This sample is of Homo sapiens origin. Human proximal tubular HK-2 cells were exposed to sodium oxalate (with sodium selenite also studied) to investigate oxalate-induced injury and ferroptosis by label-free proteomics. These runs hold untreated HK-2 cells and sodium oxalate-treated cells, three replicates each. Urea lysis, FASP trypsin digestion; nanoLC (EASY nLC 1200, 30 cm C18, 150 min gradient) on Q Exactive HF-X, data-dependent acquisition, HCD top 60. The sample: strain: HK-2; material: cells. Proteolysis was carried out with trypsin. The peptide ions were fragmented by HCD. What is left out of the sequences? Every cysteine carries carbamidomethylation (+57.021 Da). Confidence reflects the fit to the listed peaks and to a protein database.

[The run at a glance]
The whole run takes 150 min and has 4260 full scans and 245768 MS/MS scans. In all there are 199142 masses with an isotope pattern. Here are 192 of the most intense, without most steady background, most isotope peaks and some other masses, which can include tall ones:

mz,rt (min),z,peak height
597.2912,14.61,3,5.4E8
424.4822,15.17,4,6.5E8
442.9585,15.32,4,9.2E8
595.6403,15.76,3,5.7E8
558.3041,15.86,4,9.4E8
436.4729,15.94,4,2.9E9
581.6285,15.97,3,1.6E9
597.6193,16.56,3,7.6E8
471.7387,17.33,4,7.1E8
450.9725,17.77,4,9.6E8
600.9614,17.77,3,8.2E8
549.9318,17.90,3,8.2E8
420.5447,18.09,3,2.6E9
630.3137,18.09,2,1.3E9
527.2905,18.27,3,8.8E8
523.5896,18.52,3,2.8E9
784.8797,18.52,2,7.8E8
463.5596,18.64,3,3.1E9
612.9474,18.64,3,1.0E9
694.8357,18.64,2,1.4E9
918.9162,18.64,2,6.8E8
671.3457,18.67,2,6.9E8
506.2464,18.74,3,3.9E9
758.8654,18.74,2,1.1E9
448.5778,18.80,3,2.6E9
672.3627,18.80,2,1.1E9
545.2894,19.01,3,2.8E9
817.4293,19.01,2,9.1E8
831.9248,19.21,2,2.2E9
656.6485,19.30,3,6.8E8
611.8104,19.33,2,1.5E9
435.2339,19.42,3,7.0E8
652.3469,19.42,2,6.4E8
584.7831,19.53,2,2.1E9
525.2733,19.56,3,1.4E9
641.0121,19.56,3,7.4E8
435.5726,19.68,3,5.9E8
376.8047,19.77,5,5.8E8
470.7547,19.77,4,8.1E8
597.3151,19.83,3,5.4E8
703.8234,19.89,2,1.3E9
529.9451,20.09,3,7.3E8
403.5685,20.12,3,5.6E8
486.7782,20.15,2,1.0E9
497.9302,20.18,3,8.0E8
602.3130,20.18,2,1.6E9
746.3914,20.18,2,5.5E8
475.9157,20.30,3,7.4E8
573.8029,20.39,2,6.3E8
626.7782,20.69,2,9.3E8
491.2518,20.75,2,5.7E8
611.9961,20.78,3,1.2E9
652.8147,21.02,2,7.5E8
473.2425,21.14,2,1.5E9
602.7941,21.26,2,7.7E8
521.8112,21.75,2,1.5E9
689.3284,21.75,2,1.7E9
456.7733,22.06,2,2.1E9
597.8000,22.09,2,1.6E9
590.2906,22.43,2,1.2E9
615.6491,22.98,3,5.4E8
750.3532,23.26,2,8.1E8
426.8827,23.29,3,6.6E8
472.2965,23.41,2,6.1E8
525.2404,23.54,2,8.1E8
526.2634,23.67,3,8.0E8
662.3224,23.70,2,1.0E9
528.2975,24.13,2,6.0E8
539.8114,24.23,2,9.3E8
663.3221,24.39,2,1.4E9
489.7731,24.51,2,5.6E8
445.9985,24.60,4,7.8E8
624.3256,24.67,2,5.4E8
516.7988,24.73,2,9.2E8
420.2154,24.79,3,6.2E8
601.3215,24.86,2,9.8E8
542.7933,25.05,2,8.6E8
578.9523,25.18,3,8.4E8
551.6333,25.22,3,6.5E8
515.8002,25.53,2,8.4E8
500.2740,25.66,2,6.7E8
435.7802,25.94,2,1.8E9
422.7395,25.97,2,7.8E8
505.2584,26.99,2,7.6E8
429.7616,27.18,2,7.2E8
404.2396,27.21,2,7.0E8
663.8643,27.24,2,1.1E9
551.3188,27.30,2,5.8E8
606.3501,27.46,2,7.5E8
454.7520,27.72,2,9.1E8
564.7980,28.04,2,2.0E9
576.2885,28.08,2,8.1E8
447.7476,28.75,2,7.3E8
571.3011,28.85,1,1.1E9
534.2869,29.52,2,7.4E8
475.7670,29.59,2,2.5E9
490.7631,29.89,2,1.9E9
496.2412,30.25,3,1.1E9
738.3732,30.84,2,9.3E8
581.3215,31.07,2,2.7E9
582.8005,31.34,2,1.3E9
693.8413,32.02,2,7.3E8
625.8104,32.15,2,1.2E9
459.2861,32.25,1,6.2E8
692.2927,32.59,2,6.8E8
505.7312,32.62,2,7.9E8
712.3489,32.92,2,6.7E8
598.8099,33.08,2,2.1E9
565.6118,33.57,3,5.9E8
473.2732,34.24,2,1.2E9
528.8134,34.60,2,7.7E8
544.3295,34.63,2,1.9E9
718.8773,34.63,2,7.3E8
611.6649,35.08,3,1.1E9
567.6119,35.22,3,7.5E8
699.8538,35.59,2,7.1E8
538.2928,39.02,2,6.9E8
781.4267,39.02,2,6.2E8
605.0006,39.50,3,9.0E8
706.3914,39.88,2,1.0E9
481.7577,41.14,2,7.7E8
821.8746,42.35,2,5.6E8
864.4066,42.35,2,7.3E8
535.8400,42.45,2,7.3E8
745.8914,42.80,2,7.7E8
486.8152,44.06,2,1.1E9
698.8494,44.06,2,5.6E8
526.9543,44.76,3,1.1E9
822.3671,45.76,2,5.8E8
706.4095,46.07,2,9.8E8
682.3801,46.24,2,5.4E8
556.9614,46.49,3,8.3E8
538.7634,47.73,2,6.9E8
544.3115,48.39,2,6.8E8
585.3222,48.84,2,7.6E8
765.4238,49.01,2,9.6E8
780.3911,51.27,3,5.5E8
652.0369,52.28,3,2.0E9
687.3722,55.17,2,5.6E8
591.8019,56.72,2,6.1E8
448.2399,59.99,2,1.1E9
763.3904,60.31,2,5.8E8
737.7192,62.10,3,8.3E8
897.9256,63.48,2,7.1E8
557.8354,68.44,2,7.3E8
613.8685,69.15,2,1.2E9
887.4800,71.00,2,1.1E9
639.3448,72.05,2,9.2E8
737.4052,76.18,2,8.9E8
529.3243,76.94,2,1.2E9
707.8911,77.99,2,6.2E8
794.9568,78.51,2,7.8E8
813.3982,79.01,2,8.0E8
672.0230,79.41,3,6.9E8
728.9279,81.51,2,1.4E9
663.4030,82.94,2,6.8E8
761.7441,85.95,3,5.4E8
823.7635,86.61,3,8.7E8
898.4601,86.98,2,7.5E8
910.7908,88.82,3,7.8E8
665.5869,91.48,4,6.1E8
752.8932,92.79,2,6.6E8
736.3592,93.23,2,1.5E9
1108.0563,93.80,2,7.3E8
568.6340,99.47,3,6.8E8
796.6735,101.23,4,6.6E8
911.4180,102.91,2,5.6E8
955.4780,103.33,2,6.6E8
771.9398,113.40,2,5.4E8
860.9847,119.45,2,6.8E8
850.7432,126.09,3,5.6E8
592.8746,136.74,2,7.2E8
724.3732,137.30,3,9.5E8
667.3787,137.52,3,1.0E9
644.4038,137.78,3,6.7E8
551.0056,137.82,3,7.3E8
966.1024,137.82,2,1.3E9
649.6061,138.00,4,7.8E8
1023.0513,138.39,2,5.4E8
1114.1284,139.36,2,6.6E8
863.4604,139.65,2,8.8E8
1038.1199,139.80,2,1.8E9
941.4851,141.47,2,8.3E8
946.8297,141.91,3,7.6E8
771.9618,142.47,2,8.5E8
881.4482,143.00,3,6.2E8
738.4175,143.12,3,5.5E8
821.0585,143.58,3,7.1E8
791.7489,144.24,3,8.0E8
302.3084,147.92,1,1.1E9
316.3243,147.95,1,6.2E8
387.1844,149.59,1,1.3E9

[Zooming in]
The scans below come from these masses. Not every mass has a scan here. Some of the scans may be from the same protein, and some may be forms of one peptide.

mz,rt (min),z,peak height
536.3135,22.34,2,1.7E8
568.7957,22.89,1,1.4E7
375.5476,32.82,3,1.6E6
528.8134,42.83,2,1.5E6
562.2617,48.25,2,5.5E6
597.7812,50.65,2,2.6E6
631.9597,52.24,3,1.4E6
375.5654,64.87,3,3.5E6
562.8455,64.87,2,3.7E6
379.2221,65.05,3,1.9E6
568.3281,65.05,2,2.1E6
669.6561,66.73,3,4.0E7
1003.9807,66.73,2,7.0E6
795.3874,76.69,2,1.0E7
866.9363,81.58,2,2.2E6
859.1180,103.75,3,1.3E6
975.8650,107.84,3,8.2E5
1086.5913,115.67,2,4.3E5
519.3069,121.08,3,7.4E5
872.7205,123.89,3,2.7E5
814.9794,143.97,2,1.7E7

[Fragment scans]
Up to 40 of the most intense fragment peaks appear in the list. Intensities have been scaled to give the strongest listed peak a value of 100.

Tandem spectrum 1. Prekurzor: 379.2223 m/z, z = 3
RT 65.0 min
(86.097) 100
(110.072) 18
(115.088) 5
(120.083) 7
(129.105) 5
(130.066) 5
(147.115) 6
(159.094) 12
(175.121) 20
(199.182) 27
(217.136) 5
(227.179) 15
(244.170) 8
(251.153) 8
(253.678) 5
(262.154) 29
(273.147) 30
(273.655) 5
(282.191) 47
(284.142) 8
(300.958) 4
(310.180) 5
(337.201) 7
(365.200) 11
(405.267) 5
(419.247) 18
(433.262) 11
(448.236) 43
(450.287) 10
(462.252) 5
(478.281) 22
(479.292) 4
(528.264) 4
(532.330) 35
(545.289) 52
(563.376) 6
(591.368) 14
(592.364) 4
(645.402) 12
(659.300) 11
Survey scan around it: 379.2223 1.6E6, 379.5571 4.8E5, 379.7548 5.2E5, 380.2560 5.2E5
ID: GGLHLLPWSR
Certainty: almost certain, 99%
Annotation: {"86.097": "immonium L/I", "110.072": "immonium H", "159.094": "immonium W", "175.121": "y1+", "199.182": "LL-CO internal", "227.179": "LL internal", "251.153": "LH internal", "262.154": "y2+", "273.147": "y4++", "284.142": "PW internal", "337.201": "a4+", "365.200": "b4+", "448.236": "y3+", "450.287": "a5+", "478.281": "b5+", "528.264": "y4-NH3+", "545.289": "y4+", "563.376": "a6+", "591.368": "b6+"}

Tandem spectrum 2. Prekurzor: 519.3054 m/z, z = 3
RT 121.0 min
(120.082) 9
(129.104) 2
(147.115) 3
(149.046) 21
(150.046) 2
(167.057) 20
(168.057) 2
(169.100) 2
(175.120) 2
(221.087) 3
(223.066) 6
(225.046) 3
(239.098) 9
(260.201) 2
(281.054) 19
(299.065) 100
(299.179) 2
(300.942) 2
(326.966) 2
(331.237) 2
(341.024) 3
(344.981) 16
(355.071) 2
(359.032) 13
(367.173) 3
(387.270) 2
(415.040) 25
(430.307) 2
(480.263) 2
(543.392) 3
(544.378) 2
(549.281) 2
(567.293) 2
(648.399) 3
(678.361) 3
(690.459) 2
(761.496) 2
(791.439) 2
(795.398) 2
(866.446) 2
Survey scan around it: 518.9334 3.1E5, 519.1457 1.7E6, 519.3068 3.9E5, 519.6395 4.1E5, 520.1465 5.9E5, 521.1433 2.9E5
ID: THQLSLDAFLVALK
Certainty: highly likely, 90%
Annotation: {"120.082": "immonium F", "129.104": "y1-H2O+", "147.115": "y1+", "260.201": "y2+", "331.237": "y3+", "367.173": "b3+", "430.307": "y4+", "480.263": "b4+", "543.392": "y5+", "549.281": "b5-H2O+", "567.293": "b5+", "690.459": "y6+", "761.496": "y7+", "795.398": "b7+", "866.446": "b8+"}

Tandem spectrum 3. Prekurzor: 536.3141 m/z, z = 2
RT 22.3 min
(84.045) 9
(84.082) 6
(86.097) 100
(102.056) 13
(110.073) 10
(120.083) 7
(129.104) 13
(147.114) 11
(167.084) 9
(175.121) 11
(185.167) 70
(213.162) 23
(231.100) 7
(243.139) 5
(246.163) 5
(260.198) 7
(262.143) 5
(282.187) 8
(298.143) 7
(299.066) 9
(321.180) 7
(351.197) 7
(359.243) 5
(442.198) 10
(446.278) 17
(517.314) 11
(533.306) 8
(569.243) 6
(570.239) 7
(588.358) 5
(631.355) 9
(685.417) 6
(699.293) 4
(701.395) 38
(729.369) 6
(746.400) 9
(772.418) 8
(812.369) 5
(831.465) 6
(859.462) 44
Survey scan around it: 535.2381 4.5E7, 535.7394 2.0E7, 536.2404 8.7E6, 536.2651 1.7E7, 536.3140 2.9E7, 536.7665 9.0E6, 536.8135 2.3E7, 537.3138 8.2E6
ID: VLSCPRALR
Certainty: less likely, 25%
Annotation: {"86.097": "immonium L/I", "175.121": "y1+", "185.167": "a2+", "213.162": "b2+", "282.187": "b3-H2O+", "359.243": "y3+", "859.462": "y7+"}

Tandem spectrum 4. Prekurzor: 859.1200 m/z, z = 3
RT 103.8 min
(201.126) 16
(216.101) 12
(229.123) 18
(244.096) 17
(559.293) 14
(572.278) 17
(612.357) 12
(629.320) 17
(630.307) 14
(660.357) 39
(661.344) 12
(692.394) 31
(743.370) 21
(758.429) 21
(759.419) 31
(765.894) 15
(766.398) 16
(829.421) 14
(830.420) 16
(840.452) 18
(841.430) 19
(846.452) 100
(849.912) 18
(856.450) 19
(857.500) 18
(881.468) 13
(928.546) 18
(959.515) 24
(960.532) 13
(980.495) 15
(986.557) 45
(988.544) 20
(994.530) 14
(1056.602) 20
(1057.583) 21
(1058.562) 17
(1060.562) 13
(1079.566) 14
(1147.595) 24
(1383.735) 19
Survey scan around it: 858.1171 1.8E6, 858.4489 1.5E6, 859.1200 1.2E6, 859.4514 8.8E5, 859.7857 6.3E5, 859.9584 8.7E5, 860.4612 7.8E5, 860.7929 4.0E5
ID: IAIGDCILSINEESTISVTNAQAR
Certainty: highly likely, 90%
Annotation: {"229.123": "y2-NH3+", "559.293": "y5+", "630.307": "y12-NH3++", "743.370": "b7+", "759.419": "y7+", "829.421": "y8-NH3+", "846.452": "y8+", "856.450": "b8+", "959.515": "y9+", "1060.562": "y10+", "1147.595": "y11+"}

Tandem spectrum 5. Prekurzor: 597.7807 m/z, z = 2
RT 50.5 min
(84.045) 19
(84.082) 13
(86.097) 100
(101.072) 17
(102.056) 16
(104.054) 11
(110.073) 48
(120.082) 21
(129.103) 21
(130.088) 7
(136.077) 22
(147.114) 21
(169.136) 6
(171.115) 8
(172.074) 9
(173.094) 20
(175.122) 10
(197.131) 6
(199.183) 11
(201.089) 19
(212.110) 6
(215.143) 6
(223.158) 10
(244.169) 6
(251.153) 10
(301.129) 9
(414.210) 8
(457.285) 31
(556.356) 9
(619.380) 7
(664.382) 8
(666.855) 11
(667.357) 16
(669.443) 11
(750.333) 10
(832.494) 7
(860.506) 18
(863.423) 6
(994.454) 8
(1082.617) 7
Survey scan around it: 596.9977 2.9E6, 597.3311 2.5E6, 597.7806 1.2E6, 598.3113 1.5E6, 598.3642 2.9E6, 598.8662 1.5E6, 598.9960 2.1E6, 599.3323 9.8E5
ID: AEMLDDLMEK
Certainty: more likely than not, 80%
Annotation: {"84.045": "immonium E-H2O", "84.082": "immonium K-NH3", "86.097": "immonium L/I", "102.056": "immonium E", "104.054": "immonium M", "129.103": "y1-H2O+", "130.088": "y1-NH3+", "147.114": "y1+", "173.094": "a2+", "201.089": "b2+", "750.333": "y6+", "863.423": "y7+", "994.454": "y8+"}

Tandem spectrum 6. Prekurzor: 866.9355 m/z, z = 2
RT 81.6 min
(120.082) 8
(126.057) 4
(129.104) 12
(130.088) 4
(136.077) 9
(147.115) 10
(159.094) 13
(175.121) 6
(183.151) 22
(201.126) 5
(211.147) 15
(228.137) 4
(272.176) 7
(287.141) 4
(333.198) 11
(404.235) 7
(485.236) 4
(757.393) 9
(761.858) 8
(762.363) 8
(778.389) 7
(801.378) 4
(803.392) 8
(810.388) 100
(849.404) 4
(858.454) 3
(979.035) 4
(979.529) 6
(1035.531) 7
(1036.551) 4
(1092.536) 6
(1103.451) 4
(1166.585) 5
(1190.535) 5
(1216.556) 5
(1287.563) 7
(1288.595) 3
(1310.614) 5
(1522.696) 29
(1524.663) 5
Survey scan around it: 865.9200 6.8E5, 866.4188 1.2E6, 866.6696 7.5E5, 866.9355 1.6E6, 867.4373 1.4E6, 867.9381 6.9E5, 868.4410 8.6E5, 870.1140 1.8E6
ID: IPPDGSMGSITCIAWK
Certainty: almost certain, 99%
Annotation: {"129.104": "y1-H2O+", "130.088": "y1-NH3+", "147.115": "y1+", "159.094": "immonium W", "183.151": "a2+", "201.126": "SI internal", "211.147": "b2+", "333.198": "y2+", "404.235": "y3+", "761.858": "y14++", "762.363": "y14++ isotope", "778.389": "y6+", "801.378": "y15-H2O++", "810.388": "y15++", "1035.531": "y9+", "1166.585": "y10+", "1216.556": "b12+", "1310.614": "y12+", "1522.696": "y14+"}

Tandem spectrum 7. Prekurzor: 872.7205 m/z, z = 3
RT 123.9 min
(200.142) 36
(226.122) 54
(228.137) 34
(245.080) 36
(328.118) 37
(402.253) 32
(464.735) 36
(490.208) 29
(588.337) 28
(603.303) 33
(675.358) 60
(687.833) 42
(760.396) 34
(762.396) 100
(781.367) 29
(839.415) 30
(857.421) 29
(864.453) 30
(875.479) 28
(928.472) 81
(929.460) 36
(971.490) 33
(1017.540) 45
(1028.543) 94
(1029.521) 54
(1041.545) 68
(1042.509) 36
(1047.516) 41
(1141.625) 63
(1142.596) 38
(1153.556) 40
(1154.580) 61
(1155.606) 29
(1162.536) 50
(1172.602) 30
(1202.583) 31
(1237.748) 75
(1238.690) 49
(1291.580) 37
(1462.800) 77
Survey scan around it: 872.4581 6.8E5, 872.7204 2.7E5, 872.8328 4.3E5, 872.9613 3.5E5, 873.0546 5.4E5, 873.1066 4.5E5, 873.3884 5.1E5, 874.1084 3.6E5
ID: DETYFVYDEYEDGDLSSWINR
Certainty: highly likely, 90%
Annotation: {"245.080": "b2+", "328.118": "b3-H2O+", "402.253": "y3+", "588.337": "y4+", "675.358": "y5+", "762.396": "y6+", "875.479": "y7+", "1029.521": "y9-H2O+", "1047.516": "y9+", "1162.536": "y10+", "1291.580": "y11+"}

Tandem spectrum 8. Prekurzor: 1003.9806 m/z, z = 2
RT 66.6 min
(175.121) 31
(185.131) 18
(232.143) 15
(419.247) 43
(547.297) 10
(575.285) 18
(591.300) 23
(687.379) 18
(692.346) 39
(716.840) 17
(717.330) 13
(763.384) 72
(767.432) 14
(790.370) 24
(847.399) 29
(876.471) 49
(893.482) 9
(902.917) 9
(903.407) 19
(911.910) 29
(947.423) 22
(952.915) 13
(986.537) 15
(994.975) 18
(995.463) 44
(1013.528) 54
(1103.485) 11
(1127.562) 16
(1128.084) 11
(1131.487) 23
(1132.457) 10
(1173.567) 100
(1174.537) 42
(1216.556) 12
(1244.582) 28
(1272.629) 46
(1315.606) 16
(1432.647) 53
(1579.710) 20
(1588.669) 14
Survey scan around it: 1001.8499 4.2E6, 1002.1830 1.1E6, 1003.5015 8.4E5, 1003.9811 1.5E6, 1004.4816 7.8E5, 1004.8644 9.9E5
ID: LAENFCVCHLATGDMLR
Certainty: almost certain, 99%
Annotation: {"175.121": "y1+", "185.131": "b2+", "419.247": "y3+", "547.297": "a5+", "575.285": "b5+", "591.300": "y5+", "692.346": "y6+", "716.840": "y12++", "763.384": "y7+", "790.370": "y13++", "847.399": "y14++", "876.471": "y8+", "902.917": "y15-H2O++", "903.407": "y15-NH3++", "911.910": "y15++", "947.423": "y16++", "994.975": "p-H2O++", "995.463": "p-NH3++", "1013.528": "y9+", "1103.485": "a9+", "1131.487": "b9+", "1173.567": "y10+", "1244.582": "b10+", "1272.629": "y11+", "1315.606": "b11+", "1432.647": "y12+", "1579.710": "y13+", "1588.669": "b14+"}

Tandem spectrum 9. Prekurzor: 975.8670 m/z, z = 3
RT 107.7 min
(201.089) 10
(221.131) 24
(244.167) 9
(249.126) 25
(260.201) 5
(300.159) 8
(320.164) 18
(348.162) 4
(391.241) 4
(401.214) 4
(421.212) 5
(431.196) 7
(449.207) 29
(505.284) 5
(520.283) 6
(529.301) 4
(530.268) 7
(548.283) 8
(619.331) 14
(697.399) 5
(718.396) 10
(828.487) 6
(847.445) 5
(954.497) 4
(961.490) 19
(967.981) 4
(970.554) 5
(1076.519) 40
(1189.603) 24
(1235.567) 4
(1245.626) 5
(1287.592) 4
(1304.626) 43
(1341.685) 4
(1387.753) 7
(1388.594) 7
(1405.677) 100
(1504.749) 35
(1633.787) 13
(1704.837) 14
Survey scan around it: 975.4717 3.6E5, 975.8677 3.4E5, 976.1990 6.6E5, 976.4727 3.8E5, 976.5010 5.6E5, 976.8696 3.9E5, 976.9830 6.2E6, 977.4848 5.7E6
ID: KGTELWLGVDALGLNIYEHDDKLTPK
Certainty: about even, 60%
Annotation: {"244.167": "y2+", "529.301": "b5+", "718.396": "b14-H2O++", "1245.626": "y10+", "1341.685": "b24++"}

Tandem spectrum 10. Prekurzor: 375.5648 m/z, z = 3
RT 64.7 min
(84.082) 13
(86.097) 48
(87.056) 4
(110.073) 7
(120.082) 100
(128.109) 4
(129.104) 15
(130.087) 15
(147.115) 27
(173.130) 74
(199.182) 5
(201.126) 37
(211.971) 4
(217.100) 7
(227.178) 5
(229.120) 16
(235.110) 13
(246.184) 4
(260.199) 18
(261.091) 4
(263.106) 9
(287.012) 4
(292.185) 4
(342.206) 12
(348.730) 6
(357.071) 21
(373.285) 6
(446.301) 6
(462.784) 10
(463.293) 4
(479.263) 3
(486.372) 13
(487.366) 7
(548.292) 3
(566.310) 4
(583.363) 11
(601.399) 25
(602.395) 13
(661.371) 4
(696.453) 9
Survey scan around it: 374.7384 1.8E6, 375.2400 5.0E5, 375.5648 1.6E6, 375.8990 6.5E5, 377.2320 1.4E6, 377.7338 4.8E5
ID: SIDILHSIVK
Certainty: almost certain, 99%
Annotation: {"84.082": "immonium K-NH3", "86.097": "immonium L/I", "110.073": "immonium H", "129.104": "y1-H2O+", "130.087": "y1-NH3+", "147.115": "y1+", "173.130": "a2+", "199.182": "IL-CO internal", "201.126": "b2+", "227.178": "IL internal", "229.120": "ID internal", "246.184": "y2+", "292.185": "y5++", "342.206": "IDI internal", "348.730": "y6++", "446.301": "y4+", "462.784": "y8++", "479.263": "DILH internal", "583.363": "y5+", "661.371": "b6-H2O+", "696.453": "y6+"}

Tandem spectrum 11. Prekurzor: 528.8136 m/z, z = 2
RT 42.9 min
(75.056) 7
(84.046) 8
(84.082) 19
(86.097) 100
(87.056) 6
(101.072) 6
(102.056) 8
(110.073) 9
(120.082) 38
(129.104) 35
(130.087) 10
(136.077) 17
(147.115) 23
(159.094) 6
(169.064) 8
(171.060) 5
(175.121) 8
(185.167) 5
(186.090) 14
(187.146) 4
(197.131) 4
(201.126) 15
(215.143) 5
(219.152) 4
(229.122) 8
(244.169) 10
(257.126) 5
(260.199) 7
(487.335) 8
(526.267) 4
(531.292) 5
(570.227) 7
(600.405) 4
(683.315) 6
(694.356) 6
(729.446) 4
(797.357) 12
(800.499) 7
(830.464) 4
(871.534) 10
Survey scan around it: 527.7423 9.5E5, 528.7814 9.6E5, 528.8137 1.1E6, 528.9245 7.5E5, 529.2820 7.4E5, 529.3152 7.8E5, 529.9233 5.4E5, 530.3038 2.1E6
ID: GQAAELGGLLK
Certainty: almost certain, 99%
Annotation: {"84.046": "immonium E-H2O", "84.082": "immonium K-NH3", "86.097": "immonium L/I", "101.072": "immonium Q", "102.056": "immonium E", "129.104": "y1-H2O+", "130.087": "y1-NH3+", "147.115": "y1+", "169.064": "b2-NH3+", "186.090": "b2+", "244.169": "y5++", "257.126": "b3+", "260.199": "y2+", "487.335": "y5+", "600.405": "y6+", "729.446": "y7+", "800.499": "y8+", "871.534": "y9+"}

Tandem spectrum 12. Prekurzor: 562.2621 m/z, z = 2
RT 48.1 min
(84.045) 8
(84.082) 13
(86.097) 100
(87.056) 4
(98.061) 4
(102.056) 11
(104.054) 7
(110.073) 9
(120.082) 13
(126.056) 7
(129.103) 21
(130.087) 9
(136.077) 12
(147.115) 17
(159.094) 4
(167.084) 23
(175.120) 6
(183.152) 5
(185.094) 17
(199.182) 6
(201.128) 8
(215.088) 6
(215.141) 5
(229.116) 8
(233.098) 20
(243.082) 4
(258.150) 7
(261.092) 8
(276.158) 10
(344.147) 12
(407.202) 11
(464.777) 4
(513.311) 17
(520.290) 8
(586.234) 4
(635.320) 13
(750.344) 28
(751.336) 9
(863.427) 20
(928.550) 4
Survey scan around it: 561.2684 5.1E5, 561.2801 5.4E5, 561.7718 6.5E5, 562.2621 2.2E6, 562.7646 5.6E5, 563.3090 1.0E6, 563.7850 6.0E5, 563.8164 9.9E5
ID: EMLDDLMEK
Certainty: almost certain, 99%
Annotation: {"84.045": "immonium E-H2O", "84.082": "immonium K-NH3", "86.097": "immonium L/I", "102.056": "a1+", "104.054": "immonium M", "129.103": "y1-H2O+", "130.087": "y1-NH3+", "147.115": "y1+", "233.098": "a2+", "243.082": "b2-H2O+", "258.150": "y2-H2O+", "261.092": "b2+", "276.158": "y2+", "344.147": "LDD internal", "407.202": "y3+", "520.290": "y4+", "586.234": "b5-H2O+", "635.320": "y5+", "750.344": "y6+", "863.427": "y7+"}

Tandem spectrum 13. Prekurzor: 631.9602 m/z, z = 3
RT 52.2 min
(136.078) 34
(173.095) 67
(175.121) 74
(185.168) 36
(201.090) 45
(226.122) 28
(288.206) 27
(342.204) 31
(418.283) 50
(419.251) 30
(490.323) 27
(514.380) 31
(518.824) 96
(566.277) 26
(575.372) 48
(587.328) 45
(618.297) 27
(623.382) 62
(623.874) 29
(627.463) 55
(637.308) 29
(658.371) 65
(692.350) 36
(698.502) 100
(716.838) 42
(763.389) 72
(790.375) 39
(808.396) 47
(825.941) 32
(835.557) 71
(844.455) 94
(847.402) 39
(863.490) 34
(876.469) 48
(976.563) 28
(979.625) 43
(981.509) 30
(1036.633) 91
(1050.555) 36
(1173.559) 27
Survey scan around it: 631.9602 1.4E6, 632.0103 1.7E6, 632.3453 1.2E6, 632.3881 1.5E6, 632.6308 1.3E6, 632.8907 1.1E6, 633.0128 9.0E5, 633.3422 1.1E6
Against scan 8, the neutral mass is about 113.09 Da lighter. The peaks in common include scan 8's y3+, y6+, y7+, y8+, y10+, y12++, y13++ and y14++.
ID: AENFCVCHLATGDMLR
Certainty: almost certain, 99%
Annotation: {"173.095": "a2+", "175.121": "y1+", "201.090": "b2+", "288.206": "y2+", "419.251": "y3+", "692.350": "y6+", "716.838": "y12++", "763.389": "y7+", "790.375": "y13++", "847.402": "y14++", "876.469": "y8+", "1173.559": "y10+"}

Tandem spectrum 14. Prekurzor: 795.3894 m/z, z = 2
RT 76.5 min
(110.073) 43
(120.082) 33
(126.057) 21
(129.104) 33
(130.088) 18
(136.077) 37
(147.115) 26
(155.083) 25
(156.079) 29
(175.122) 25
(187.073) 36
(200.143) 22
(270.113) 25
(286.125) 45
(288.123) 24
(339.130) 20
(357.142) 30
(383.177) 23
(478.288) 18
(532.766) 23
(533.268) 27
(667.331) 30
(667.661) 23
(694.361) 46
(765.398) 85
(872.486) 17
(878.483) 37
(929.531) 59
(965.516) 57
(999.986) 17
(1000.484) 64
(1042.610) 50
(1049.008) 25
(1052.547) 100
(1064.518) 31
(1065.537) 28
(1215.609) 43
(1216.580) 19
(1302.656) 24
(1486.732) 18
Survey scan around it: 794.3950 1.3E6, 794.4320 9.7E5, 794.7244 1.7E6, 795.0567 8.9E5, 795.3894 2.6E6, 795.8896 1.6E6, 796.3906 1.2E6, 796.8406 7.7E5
ID: DATSYSSIASEFGVR
Certainty: almost certain, 99%
Annotation: {"120.082": "immonium F", "136.077": "immonium Y", "175.122": "y1+", "187.073": "b2+", "270.113": "b3-H2O+", "288.123": "b3+", "357.142": "b4-H2O+", "478.288": "y4+", "694.361": "y6+", "765.398": "y7+", "878.483": "y8+", "965.516": "y9+", "1052.547": "y10+", "1215.609": "y11+", "1302.656": "y12+"}

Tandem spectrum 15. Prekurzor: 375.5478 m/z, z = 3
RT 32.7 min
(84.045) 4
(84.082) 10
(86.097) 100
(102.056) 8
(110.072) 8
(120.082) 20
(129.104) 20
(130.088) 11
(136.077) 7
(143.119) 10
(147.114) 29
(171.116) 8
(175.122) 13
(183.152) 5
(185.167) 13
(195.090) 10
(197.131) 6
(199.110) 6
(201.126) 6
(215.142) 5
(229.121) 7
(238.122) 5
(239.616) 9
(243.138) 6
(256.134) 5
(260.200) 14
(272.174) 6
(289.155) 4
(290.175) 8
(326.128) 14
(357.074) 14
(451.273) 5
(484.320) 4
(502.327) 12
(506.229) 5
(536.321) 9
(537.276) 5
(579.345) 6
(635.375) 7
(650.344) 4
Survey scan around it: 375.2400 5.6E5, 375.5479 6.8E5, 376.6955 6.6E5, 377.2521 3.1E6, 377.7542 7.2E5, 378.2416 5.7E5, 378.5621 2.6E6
ID: GHMPTVELLK
Certainty: almost certain, 99%
Annotation: {"84.045": "immonium E-H2O", "84.082": "immonium K-NH3", "86.097": "immonium L/I", "102.056": "immonium E", "110.072": "immonium H", "129.104": "y1-H2O+", "130.088": "y1-NH3+", "147.114": "y1+", "171.116": "PT-CO internal", "195.090": "b2+", "199.110": "PT internal", "201.126": "TV internal", "215.142": "EL-CO internal", "229.121": "VE internal", "243.138": "EL internal", "260.200": "y2+", "326.128": "b3+", "484.320": "y4-H2O+", "502.327": "y4+", "506.229": "b5-H2O+"}

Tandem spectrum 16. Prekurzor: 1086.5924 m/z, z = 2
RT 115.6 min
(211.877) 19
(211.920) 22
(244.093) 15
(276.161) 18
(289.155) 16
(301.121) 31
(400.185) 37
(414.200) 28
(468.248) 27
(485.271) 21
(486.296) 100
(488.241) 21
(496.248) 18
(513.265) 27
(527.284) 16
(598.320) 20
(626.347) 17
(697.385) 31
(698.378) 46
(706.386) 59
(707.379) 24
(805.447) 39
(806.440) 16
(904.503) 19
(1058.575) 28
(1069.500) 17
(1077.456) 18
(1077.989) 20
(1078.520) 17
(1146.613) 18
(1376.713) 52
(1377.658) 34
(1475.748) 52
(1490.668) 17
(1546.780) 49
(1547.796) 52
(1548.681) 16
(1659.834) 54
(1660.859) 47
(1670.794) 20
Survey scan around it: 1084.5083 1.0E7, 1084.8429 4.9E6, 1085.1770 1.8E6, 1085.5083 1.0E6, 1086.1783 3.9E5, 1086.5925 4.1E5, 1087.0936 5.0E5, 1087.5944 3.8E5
ID: VGDQILAVDDEIVVGYPIEK
Certainty: highly likely, 90%
Annotation: {"244.093": "DQ internal", "400.185": "b4+", "414.200": "GDQI internal", "485.271": "a5+", "486.296": "y4+", "496.248": "b5-NH3+", "513.265": "b5+", "626.347": "b6+", "697.385": "b7+", "706.386": "y6+", "805.447": "y7+", "904.503": "y8+", "1376.713": "y12+", "1475.748": "y13+", "1546.780": "y14+", "1547.796": "y14+ isotope"}

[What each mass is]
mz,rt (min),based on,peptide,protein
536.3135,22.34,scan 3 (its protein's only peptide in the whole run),VLSCPRALR (only a guess),"SALL2, if the peptide is right (rests on one peptide)"
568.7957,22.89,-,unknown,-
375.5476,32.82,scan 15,GHMPTVELLK,PCID2
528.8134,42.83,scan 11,GQAAELGGLLK,PSMD11
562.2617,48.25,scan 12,EMLDDLMEK,AK2
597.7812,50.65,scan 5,AEMLDDLMEK (uncertain),"AK2, if the peptide is right"
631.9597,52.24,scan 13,AENFCVCHLATGDMLR,AK2
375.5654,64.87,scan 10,SIDILHSIVK,PSMD11
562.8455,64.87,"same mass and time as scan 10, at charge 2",SIDILHSIVK,PSMD11
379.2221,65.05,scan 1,GGLHLLPWSR,KIAA2013
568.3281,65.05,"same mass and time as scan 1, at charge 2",GGLHLLPWSR,KIAA2013
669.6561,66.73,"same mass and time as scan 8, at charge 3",LAENFCVCHLATGDMLR,AK2
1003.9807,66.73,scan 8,LAENFCVCHLATGDMLR,AK2
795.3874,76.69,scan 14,DATSYSSIASEFGVR,TMX3
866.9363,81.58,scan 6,IPPDGSMGSITCIAWK,WDR11
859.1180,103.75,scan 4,IAIGDCILSINEESTISVTNAQAR,MPDZ
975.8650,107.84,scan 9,KGTELWLGVDALGLNIYEHDDKLTPK (uncertain),"RDX, if the peptide is right"
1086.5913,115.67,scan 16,VGDQILAVDDEIVVGYPIEK,MPDZ
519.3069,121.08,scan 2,THQLSLDAFLVALK,PCID2
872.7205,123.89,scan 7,DETYFVYDEYEDGDLSSWINR,TMX3
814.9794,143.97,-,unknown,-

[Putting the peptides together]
- Scans 2 and 15: 2 peptides of PCI domain-containing protein 2 (PCID2, Q5JVF3). These scans cover residues 263-272 and 335-348 of its 399 residues.
- Scans 4 and 16: 2 peptides of Multiple PDZ domain protein (MPDZ, O75970). These scans cover residues 1048-1071 and 1525-1544 of its 2070 residues.
- Scans 7 and 14: 2 peptides of Protein disulfide-isomerase TMX3 (TMX3, Q96JJ7). These scans cover residues 83-97 and 205-225 of its 454 residues.
- Scans 8, 12 and 13: 3 peptides of Adenylate kinase 2, mitochondrial (AK2, P54819). These scans cover residues 35-51 and 109-117 of its 239 residues. Scan 5 may belong here too.
- Scans 10 and 11: 2 peptides of 26S proteasome non-ATPase regulatory subunit 11 (PSMD11, O00231). These scans cover residues 23-32 and 61-71 of its 422 residues.